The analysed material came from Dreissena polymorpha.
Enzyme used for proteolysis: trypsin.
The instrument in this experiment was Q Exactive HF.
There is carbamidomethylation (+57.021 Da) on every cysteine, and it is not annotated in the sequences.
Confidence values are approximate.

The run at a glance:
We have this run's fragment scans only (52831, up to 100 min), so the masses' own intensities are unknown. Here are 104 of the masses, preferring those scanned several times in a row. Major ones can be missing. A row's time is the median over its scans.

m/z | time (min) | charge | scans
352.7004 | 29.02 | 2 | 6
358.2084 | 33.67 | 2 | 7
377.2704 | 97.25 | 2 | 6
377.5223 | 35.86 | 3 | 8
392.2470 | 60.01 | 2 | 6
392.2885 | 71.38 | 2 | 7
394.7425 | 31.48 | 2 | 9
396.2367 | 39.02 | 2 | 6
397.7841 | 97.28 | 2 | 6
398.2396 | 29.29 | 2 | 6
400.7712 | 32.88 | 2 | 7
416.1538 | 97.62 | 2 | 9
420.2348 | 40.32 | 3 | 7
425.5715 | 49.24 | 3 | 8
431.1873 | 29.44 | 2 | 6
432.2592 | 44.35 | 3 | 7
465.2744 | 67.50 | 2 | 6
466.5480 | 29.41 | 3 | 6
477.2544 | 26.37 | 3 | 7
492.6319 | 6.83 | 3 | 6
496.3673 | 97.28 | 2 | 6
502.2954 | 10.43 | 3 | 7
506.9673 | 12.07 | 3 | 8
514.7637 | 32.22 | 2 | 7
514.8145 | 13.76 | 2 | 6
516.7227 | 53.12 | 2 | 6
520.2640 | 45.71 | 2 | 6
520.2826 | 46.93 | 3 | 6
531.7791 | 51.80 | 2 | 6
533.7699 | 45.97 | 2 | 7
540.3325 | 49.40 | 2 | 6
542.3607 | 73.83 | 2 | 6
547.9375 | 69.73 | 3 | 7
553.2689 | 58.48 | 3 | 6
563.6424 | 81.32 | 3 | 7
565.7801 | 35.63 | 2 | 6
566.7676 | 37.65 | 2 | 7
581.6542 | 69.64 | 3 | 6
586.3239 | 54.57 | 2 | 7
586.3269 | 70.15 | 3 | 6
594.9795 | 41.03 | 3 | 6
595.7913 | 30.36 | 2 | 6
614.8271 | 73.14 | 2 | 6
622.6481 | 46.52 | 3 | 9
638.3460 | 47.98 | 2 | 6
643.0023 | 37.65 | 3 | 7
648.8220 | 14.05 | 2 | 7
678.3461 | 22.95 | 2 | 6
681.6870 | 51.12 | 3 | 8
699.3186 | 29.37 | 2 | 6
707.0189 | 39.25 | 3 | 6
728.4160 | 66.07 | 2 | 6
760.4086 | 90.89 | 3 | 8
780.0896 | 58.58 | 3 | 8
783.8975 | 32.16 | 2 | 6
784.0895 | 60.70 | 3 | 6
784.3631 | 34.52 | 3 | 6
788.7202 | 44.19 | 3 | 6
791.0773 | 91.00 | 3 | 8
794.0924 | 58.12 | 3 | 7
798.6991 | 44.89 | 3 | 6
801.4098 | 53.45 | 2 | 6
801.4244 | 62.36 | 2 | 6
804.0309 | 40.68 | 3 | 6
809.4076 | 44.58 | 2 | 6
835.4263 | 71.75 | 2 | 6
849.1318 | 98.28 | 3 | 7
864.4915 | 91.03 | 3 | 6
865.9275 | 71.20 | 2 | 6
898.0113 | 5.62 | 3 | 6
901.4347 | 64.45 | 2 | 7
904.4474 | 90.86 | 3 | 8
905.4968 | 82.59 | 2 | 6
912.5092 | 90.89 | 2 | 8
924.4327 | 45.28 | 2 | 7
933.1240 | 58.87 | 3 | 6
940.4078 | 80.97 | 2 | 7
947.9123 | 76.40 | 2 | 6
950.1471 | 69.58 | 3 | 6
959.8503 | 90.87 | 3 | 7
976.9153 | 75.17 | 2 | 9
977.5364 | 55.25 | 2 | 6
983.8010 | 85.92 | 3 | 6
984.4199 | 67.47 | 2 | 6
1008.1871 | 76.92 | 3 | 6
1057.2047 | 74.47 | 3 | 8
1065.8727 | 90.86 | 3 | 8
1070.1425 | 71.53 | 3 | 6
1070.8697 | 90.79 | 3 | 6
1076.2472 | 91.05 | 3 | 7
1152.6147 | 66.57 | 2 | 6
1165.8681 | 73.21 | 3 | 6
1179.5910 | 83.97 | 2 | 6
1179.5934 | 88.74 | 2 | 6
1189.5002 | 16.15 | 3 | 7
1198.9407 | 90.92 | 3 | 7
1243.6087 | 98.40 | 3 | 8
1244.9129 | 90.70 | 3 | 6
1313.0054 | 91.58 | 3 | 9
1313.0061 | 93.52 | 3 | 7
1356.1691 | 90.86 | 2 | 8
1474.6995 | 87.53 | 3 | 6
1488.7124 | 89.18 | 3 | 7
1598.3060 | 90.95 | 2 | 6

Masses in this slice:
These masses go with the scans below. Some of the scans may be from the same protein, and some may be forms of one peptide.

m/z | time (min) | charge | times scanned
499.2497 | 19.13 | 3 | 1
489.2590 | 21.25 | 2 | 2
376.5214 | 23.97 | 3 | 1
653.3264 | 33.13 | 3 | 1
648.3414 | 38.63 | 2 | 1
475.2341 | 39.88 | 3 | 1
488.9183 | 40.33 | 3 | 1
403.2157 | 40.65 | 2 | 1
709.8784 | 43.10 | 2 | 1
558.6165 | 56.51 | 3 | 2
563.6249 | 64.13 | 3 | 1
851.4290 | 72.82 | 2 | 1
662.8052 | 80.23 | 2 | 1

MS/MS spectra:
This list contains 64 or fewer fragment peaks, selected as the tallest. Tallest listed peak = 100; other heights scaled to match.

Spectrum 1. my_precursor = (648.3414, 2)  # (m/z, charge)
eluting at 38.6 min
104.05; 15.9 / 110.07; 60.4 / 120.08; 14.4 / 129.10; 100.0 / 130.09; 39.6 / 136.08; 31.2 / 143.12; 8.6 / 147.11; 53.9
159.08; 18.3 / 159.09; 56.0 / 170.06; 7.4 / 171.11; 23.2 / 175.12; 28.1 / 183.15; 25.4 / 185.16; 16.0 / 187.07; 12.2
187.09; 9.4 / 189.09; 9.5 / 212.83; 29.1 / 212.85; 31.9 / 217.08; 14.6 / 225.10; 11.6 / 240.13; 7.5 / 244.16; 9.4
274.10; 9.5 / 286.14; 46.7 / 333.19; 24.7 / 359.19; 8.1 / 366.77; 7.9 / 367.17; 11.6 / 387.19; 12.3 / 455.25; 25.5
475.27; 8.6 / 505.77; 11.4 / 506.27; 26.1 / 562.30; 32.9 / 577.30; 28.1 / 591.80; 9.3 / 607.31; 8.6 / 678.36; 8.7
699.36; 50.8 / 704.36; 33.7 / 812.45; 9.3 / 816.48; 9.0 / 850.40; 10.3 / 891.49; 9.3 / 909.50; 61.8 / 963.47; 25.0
Best match: KGYEQKSAAWK
Estimated confidence: more likely than not, 70%
Also possible: none of these - less likely, 30%
From: Uncharacterized protein (DPMN_032170, A0A9D4M3G3), if the peptide is right
What each peak is: 129.10: y1-H2O, 130.09: y1-NH3, 136.08: immonium Y, 147.11: y1, 159.09: immonium W, 333.19: y2, 475.27: y4, 562.30: y5

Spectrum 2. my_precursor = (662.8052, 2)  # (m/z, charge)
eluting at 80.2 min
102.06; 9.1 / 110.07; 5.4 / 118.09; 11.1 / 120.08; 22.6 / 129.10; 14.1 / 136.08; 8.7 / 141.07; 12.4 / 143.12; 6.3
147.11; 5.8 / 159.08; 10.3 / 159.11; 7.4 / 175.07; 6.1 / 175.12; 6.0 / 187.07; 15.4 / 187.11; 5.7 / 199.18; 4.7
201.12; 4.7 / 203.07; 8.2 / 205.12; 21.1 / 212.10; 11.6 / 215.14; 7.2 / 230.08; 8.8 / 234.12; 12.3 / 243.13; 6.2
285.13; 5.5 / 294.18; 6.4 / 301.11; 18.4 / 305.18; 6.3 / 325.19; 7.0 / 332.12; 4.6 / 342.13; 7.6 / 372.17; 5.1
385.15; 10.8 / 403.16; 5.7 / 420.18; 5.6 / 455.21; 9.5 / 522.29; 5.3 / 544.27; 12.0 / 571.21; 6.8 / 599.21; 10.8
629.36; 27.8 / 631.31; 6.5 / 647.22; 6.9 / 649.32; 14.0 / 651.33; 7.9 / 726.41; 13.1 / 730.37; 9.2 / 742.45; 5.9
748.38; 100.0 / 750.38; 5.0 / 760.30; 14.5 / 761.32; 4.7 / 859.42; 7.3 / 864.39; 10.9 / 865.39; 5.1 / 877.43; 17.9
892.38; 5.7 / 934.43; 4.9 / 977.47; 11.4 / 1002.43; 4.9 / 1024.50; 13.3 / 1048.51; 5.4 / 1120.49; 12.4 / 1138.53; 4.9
Best match: ADNFEPPVLDSV and a sodium ion in place of a proton (+21.982 Da), position not fixed by the fragments
Estimated confidence: highly likely, 90%
Also possible: none in contention
From: Small ribosomal subunit protein eS1 (DPMN_115966, A0A9D4KNV9)
What each peak is: 118.09: y1, 120.08: immonium F, 159.08: a2, 187.07: b2, 187.11: y2-H2O, 205.12: y2, 294.18: internal PPV, 301.11: b3, 522.29: internal PPVLD, 571.21: a5, 599.21: b5, 726.41: y7, 859.42: y8-H2O, 877.43: y8, 892.38: b8, 1024.50: y9, 1120.49: b10, 1138.53: y10

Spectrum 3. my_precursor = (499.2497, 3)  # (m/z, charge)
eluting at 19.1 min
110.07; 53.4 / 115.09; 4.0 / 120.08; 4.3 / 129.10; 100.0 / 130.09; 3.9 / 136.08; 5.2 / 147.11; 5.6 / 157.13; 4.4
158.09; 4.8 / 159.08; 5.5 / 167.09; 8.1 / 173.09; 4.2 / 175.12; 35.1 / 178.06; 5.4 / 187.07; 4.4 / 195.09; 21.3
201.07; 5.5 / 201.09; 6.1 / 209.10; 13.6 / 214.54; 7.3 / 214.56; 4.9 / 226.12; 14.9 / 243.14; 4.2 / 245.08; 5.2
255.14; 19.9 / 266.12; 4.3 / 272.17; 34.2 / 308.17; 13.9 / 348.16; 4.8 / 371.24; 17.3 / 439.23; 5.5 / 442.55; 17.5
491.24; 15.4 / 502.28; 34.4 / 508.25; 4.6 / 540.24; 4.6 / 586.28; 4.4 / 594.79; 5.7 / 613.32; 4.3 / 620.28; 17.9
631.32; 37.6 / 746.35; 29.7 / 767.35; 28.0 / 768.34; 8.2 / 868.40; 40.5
Best match: LGHAENKDEMVPR
Estimated confidence: almost certain, 99%
Also possible: none in contention
From: RCC1-like domain-containing protein (DPMN_157672, A0A9D4EIG8)
What each peak is: 110.07: immonium H, 158.09: y1-NH3, 167.09: internal GH-CO, 173.09: internal AE-CO, 175.12: y1, 195.09: internal GH, 201.09: internal AE, 209.10: internal HA, 243.14: internal NK, 245.08: internal DE, 255.14: y2-NH3, 266.12: internal GHA, 272.17: y2, 308.17: b3, 371.24: y3, 442.55: y11^3, 502.28: y4, 508.25: b5, 586.28: y10-NH3^2, 594.79: y10^2, 613.32: y5-H2O, 631.32: y5, 746.35: y6

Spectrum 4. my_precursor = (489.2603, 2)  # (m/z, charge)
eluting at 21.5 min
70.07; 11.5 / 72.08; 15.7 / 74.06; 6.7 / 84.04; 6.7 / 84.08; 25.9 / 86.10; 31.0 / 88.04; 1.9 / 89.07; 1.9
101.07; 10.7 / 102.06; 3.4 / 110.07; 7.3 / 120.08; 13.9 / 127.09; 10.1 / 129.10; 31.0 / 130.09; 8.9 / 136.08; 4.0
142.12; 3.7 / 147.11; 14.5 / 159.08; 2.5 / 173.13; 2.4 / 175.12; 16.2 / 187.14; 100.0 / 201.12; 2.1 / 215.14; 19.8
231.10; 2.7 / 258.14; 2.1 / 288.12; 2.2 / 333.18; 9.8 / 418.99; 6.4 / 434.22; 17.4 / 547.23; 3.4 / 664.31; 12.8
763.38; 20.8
Best match: TIVTETGEK
Estimated confidence: almost certain, 99%
Also possible: none in contention
From: Small ribosomal subunit protein eS1 (DPMN_115966, A0A9D4KNV9)
What each peak is: 72.08: immonium V, 74.06: a1, 84.04: immonium E-H2O, 84.08: immonium K-NH3, 86.10: immonium L/I, 102.06: immonium E, 129.10: y1-H2O, 130.09: y1-NH3, 147.11: y1, 159.08: internal TG, 173.13: internal VT-CO, 187.14: a2, 201.12: internal VT, 215.14: b2, 231.10: internal TE, 258.14: y2-H2O, 288.12: internal ETG, 333.18: y3, 434.22: y4, 664.31: y6, 763.38: y7

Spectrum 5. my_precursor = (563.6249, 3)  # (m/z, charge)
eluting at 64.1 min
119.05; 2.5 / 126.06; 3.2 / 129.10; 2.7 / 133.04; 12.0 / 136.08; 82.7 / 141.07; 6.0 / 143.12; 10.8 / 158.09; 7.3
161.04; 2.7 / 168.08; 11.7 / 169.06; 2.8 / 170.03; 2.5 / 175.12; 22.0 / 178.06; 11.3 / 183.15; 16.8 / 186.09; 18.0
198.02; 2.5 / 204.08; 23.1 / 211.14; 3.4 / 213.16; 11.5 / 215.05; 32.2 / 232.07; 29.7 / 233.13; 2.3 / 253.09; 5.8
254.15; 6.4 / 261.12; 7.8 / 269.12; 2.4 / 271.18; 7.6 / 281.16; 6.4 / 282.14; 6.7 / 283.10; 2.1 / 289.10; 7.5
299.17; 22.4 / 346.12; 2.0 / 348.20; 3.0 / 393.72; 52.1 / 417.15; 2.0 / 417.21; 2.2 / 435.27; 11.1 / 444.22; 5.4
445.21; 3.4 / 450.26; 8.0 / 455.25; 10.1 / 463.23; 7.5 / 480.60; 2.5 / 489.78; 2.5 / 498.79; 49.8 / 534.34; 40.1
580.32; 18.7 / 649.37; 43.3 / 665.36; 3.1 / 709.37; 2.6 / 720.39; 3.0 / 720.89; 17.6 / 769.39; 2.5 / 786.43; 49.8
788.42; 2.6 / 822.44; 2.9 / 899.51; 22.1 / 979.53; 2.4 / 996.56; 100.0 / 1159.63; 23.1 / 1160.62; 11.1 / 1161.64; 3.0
Best match: ACQGIYPLHDVFIR
Estimated confidence: almost certain, 99%
Also possible: none in contention
From: Small ribosomal subunit protein eS1 (DPMN_115966, A0A9D4KNV9)
What each peak is: 133.04: immonium C(cam), 136.08: immonium Y, 158.09: y1-NH3, 175.12: y1, 183.15: internal PL-CO, 186.09: internal QG, 204.08: a2, 211.14: internal PL, 232.07: b2, 233.13: internal YP-CO, 253.09: internal HD, 261.12: internal YP, 271.18: y2-NH3, 289.10: internal CQ, 299.17: internal QGI, 346.12: internal CQG, 348.20: internal PLH, 393.72: y6^2, 417.15: b4, 435.27: y3, 450.26: y7^2, 463.23: internal PLHD, 489.78: y8-H2O^2, 498.79: y8^2, 534.34: y4, 580.32: y9^2, 649.37: y5, 665.36: y11^2, 709.37: internal PLHDVF, 720.39: y12-H2O^2, 720.89: y12-NH3^2, 769.39: y6-NH3, 786.43: y6, 899.51: y7, 979.53: y8-NH3, 996.56: y8, 1159.63: y9

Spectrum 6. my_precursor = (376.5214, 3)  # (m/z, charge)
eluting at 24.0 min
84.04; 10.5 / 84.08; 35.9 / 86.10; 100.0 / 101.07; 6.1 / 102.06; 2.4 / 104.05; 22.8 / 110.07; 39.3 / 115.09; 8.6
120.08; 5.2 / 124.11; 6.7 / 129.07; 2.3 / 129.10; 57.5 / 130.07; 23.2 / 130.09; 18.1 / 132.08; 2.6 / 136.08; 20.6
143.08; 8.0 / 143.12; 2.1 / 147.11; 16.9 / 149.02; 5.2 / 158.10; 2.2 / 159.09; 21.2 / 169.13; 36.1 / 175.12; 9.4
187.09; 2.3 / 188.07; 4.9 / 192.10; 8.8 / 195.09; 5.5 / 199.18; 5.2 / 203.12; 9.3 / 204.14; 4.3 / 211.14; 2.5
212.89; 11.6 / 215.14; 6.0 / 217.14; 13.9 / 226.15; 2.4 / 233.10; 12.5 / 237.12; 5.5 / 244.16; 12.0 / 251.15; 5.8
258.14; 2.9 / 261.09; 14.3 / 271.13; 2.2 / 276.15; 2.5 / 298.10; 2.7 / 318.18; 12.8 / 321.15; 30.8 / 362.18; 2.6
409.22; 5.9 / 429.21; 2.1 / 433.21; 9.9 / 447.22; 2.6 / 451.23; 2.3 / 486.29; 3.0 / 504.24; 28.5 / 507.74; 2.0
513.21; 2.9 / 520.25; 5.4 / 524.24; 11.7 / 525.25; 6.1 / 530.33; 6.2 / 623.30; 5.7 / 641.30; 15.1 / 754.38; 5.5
Best match: LMELHGEGGGK
Estimated confidence: almost certain, 99%
Also possible: none in contention
From: Small ribosomal subunit protein eS1 (DPMN_115966, A0A9D4KNV9)
What each peak is: 84.04: immonium E-H2O, 84.08: immonium K-NH3, 86.10: immonium L/I, 102.06: immonium E, 104.05: immonium M, 110.07: immonium H, 129.10: y1-H2O, 130.09: y1-NH3, 147.11: y1, 195.09: internal HG, 204.14: y2, 217.14: a2, 233.10: internal ME-CO, 251.15: internal LH, 261.09: internal ME, 318.18: y4, 321.15: y7^2, 429.21: y5-H2O, 433.21: y9-H2O^2, 447.22: y5, 504.24: y6, 507.74: y10^2, 641.30: y7, 754.38: y8

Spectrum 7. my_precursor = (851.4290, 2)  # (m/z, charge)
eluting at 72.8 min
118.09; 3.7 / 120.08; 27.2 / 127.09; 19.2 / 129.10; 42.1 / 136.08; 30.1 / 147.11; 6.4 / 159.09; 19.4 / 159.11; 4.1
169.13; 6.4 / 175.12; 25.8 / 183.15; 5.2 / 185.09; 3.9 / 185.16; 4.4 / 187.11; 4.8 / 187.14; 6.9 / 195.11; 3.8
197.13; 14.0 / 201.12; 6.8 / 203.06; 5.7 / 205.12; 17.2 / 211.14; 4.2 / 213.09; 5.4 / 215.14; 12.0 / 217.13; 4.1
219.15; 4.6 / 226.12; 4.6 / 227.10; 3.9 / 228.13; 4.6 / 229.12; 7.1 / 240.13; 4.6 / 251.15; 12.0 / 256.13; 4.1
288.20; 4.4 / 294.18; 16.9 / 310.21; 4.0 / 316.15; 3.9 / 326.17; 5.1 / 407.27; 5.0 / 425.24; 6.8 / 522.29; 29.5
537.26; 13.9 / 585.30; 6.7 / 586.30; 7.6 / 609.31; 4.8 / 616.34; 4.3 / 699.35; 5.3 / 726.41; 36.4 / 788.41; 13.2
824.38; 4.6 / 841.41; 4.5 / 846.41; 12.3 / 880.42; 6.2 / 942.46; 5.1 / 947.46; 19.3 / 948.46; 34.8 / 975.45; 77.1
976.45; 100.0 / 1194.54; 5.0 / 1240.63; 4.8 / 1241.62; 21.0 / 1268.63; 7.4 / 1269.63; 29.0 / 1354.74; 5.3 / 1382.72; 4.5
Best match: IERADNFEPPVLDSV picked at isotope +1
Estimated confidence: almost certain, 99%
Also possible: none in contention
From: Small ribosomal subunit protein eS1 (DPMN_115966, A0A9D4KNV9)
What each peak is: 118.09: y1, 120.08: immonium F, 187.11: y2-H2O, 205.12: y2, 215.14: a2, 294.18: internal PPV, 310.21: internal PVL, 316.15: internal LDS, 407.27: internal PPVL, 425.24: internal PVLD, 522.29: internal PPVLD, 585.30: b5, 586.30: b5 isotope, 699.35: b6, 726.41: y7, 846.41: b7, 947.46: a8, 948.46: a8 isotope, 975.45: b8, 976.45: b8 isotope, 1240.63: a11, 1241.62: a11 isotope, 1268.63: b11, 1269.63: b11 isotope

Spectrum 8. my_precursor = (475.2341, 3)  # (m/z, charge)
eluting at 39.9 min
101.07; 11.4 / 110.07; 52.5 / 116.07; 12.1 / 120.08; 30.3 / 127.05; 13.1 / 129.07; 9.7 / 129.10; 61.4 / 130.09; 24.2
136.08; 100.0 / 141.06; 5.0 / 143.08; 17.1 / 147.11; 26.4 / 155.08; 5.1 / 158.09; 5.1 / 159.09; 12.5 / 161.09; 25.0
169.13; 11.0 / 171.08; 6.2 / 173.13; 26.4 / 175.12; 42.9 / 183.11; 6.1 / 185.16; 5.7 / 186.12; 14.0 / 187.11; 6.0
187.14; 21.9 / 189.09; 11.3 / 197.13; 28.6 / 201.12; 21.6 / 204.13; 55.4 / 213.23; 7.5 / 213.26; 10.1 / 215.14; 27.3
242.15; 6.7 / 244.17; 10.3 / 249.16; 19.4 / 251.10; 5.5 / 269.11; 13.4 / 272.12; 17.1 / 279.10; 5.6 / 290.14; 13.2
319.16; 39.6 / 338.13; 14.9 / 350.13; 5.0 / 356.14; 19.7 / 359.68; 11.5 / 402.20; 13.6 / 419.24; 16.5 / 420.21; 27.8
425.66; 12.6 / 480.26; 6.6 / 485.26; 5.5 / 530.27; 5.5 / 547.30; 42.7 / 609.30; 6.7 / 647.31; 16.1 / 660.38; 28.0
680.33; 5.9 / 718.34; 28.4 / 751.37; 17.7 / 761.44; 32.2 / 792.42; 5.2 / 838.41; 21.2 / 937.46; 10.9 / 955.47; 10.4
Best match: no reliable match

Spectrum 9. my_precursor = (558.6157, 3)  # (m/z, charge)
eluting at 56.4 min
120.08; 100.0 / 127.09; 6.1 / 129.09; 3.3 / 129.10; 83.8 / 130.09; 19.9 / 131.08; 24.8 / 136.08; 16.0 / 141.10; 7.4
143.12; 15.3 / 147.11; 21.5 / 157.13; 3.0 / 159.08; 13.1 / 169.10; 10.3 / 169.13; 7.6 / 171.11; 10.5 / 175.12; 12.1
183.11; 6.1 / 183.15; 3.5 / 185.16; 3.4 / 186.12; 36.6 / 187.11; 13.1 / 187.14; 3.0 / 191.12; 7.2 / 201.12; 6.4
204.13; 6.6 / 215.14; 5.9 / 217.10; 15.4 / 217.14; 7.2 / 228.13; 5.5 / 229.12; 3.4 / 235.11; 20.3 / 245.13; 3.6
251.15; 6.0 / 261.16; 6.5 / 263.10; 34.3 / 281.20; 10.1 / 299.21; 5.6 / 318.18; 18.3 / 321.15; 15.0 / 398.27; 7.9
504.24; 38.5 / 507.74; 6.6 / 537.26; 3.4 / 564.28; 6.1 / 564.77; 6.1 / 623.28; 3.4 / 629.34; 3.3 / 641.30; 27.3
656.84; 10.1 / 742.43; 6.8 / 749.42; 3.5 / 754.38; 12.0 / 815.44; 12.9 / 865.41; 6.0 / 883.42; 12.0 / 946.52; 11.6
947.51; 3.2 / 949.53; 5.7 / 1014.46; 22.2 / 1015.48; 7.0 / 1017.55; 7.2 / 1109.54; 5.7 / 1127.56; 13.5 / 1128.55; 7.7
Relative to scan 6, the neutral mass is about 546.28 Da heavier. The peaks in common include scan 6's y1, y2, y4, y6, y7, y7^2, y8 and y10^2.
Best match: FDVGKLMELHGEGGGK
Estimated confidence: almost certain, 99%
Also possible: none in contention
From: Small ribosomal subunit protein eS1 (DPMN_115966, A0A9D4KNV9)
What each peak is: 120.08: immonium F, 129.10: y1-H2O, 130.09: y1-NH3, 131.08: y3^2, 147.11: y1, 186.12: y2-H2O, 187.11: y2-NH3, 204.13: y2, 217.14: internal LM-CO, 235.11: a2, 245.13: internal LM, 251.15: internal LH, 261.16: y3, 263.10: b2, 299.21: internal GKL, 318.18: y4, 321.15: y7^2, 398.27: internal VGKL, 504.24: y6, 507.74: y10^2, 564.28: y11^2, 564.77: y11^2 isotope, 641.30: y7, 656.84: y13^2, 754.38: y8, 865.41: y9-H2O, 883.42: y9, 1014.46: y10, 1109.54: y11-H2O, 1127.56: y11
Probably co-isolated: VAGFLTHLMK/2 at m/z 558.82, with 171.11: b2, 228.13: b3, 629.34: y5, 742.43: y6, 946.52: y8, 1017.55: y9

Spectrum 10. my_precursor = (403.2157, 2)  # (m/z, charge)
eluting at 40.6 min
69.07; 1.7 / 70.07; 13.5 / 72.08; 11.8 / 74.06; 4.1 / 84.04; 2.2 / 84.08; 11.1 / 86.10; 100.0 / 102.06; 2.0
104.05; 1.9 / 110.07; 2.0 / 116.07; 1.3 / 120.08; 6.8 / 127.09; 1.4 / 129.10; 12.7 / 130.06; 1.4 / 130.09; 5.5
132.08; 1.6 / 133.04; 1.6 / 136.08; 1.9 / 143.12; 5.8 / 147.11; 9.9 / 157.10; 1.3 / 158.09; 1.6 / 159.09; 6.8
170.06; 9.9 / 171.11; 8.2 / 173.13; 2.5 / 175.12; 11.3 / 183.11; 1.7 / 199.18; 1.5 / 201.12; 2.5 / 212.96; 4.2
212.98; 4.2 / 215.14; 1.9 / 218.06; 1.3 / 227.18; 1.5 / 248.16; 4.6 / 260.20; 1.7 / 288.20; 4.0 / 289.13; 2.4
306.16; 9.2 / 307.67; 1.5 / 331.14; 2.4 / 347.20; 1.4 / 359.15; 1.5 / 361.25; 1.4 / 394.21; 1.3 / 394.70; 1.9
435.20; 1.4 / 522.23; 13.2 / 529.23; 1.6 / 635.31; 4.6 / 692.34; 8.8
Best match: LGLSEMR
Estimated confidence: about even, 50%
Also possible: IGLSEMR - about even, 50%
From: U4/U6 small nuclear ribonucleoprotein Prp31 (DPMN_025450, A0A9D4RCK1)
What each peak is under the best match: 84.04: immonium E-H2O, 86.10: immonium L/I, 102.06: immonium E, 104.05: immonium M, 143.12: a2, 158.09: y1-NH3, 171.11: b2, 173.13: internal LS-CO, 175.12: y1, 183.11: internal LS-H2O, 201.12: internal LS, 289.13: y2-NH3, 306.16: y2, 394.21: parent-H2O^2, 394.70: parent-NH3^2, 435.20: y3, 522.23: y4, 635.31: y5, 692.34: y6

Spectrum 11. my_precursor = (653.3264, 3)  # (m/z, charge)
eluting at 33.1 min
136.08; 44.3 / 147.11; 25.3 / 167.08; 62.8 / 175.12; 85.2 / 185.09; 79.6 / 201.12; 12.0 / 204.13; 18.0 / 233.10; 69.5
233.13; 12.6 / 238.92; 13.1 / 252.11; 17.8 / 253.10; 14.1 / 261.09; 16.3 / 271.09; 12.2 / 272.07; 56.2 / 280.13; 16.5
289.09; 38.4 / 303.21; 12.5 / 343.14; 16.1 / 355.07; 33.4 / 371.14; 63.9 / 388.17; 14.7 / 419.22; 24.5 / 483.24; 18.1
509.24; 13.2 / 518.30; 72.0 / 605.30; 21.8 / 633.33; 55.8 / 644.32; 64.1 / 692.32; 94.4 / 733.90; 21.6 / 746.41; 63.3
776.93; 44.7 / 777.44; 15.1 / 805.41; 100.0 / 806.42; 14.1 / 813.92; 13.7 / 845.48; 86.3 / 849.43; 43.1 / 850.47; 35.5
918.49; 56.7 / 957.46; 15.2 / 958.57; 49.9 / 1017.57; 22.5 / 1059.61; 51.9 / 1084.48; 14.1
Best match: EMACGVNHTIVIDSQKR
Estimated confidence: almost certain, 99%
Also possible: none in contention
From: RCC1-like domain-containing protein (DPMN_157672, A0A9D4EIG8)
What each peak is: 175.12: y1, 233.10: a2, 252.11: internal NH, 261.09: b2, 289.09: internal ACG, 303.21: y2, 388.17: internal ACGV, 518.30: y4, 633.33: y5, 733.90: y13^2, 746.41: y6, 805.41: y14-NH3^2, 813.92: y14^2, 845.48: y7, 849.43: y15^2, 958.57: y8, 1059.61: y9

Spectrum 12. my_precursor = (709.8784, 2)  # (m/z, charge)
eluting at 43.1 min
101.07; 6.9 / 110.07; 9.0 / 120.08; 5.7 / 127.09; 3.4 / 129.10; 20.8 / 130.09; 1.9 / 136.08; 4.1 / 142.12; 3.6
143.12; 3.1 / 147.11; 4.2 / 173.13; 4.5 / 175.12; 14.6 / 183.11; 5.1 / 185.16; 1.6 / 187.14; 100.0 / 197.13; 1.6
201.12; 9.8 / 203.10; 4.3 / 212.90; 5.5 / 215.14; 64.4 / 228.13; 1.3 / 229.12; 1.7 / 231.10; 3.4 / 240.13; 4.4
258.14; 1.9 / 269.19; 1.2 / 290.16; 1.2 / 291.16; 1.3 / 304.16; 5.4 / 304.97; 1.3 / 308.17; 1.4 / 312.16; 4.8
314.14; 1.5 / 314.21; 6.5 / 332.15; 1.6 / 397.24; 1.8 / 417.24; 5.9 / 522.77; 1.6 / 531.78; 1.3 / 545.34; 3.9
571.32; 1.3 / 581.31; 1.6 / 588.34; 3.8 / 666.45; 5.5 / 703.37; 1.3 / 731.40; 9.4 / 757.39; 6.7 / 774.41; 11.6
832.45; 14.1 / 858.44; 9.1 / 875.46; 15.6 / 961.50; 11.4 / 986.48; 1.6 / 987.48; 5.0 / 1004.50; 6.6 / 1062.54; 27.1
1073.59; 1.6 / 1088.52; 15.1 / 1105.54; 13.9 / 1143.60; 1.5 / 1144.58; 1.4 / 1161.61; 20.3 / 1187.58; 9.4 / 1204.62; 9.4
Against scan 4, this peptide measures about 441.24 Da heavier. The peaks in common include scan 4's b2. Shifted by that mass: that scan's y1 to 588.34 (y4 here), y3 to 774.41 (y6 here), y4 to 875.46 (y7 here), y6 to 1105.54 (y9 here), y7 to 1204.62 (y10 here).
Best match: TIVTETGEK[+43.0058]IER
Estimated confidence: highly likely, 85%
Also possible: none of these - less likely, 15%
From: Small ribosomal subunit protein eS1 (DPMN_115966, A0A9D4KNV9)
What each peak is: 173.13: internal VT-CO, 175.12: y1, 183.11: internal VT-H2O, 187.14: a2, 197.13: b2-H2O, 201.12: internal VT, 203.10: internal TE-CO, 215.14: b2, 231.10: internal TE, 304.16: y2, 314.14: internal TET-H2O, 314.21: b3, 332.15: internal TET, 397.24: b4-H2O, 417.24: y3, 571.32: y4-NH3, 588.34: y4, 757.39: y6-NH3, 774.41: y6, 858.44: y7-NH3, 875.46: y7, 986.48: y8-H2O, 987.48: y8-NH3, 1004.50: y8, 1088.52: y9-NH3, 1105.54: y9, 1187.58: y10-NH3, 1204.62: y10

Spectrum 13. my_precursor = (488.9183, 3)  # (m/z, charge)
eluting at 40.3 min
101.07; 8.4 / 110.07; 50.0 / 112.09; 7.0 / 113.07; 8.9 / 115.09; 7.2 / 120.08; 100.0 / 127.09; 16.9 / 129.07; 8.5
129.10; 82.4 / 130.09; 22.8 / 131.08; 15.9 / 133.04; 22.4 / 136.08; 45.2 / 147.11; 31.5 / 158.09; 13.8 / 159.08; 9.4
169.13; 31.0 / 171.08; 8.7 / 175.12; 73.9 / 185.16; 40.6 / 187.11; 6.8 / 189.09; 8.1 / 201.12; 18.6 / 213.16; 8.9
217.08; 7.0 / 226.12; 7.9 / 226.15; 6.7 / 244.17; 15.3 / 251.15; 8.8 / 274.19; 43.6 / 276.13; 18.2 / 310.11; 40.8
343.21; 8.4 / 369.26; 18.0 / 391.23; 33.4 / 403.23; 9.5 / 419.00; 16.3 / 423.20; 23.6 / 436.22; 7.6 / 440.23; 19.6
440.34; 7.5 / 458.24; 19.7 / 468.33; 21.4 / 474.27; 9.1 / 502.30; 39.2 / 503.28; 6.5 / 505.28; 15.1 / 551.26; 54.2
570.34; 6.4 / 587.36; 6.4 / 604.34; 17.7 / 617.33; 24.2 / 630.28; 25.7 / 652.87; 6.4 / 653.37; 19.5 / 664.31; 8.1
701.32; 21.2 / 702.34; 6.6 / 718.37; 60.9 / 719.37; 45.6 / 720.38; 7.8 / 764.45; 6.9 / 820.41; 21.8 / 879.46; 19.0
Best match: DGHIQPVTDVEVR
Estimated confidence: almost certain, 99%
Also possible: none in contention
From: RCC1-like domain-containing protein (DPMN_157672, A0A9D4EIG8)
What each peak is: 101.07: immonium Q, 110.07: immonium H, 112.09: immonium R-NH3, 158.09: y1-NH3, 175.12: y1, 274.19: y2, 276.13: b5^2, 310.11: b3, 403.23: y3, 423.20: b4, 502.30: y4, 551.26: b5, 617.33: y5, 718.37: y6

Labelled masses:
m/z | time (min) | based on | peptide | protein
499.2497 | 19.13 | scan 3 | LGHAENKDEMVPR | RCC1-like domain-containing protein (A0A9D4EIG8)
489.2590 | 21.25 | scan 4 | TIVTETGEK | Small ribosomal subunit protein eS1 (A0A9D4KNV9)
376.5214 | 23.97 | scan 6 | LMELHGEGGGK | Small ribosomal subunit protein eS1 (A0A9D4KNV9)
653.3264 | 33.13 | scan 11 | EMACGVNHTIVIDSQKR | RCC1-like domain-containing protein (A0A9D4EIG8)
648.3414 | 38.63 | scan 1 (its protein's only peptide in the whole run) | KGYEQKSAAWK (uncertain) | Uncharacterized protein (A0A9D4M3G3), if the peptide is right (rests on one peptide)
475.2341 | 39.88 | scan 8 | unassigned | -
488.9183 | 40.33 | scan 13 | DGHIQPVTDVEVR | RCC1-like domain-containing protein (A0A9D4EIG8)
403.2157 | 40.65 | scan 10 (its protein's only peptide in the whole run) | LGLSEMR (I or L uncertain) | U4/U6 small nuclear ribonucleoprotein Prp31 (A0A9D4RCK1) (rests on one peptide)
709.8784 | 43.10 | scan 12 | TIVTETGEK[+43.0058]IER | Small ribosomal subunit protein eS1 (A0A9D4KNV9)
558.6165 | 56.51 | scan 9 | FDVGKLMELHGEGGGK | Small ribosomal subunit protein eS1 (A0A9D4KNV9)
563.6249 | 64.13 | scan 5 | ACQGIYPLHDVFIR | Small ribosomal subunit protein eS1 (A0A9D4KNV9)
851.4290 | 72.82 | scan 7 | IERADNFEPPVLDSV picked at isotope +1 | Small ribosomal subunit protein eS1 (A0A9D4KNV9)
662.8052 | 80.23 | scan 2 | ADNFEPPVLDSV with a sodium ion in place of a proton (+21.982 Da) (unlocalised) | Small ribosomal subunit protein eS1 (A0A9D4KNV9)

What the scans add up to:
- Scans 2, 4, 5, 6, 7, 9 and 12: 7 peptides of Small ribosomal subunit protein eS1 (DPMN_115966, A0A9D4KNV9). These scans cover residues 200-213 and 223-262 of its 262 residues.
- Scans 3, 11 and 13: 3 peptides of RCC1-like domain-containing protein (DPMN_157672, A0A9D4EIG8). These scans cover residues 282-311 and 323-335 of its 481 residues.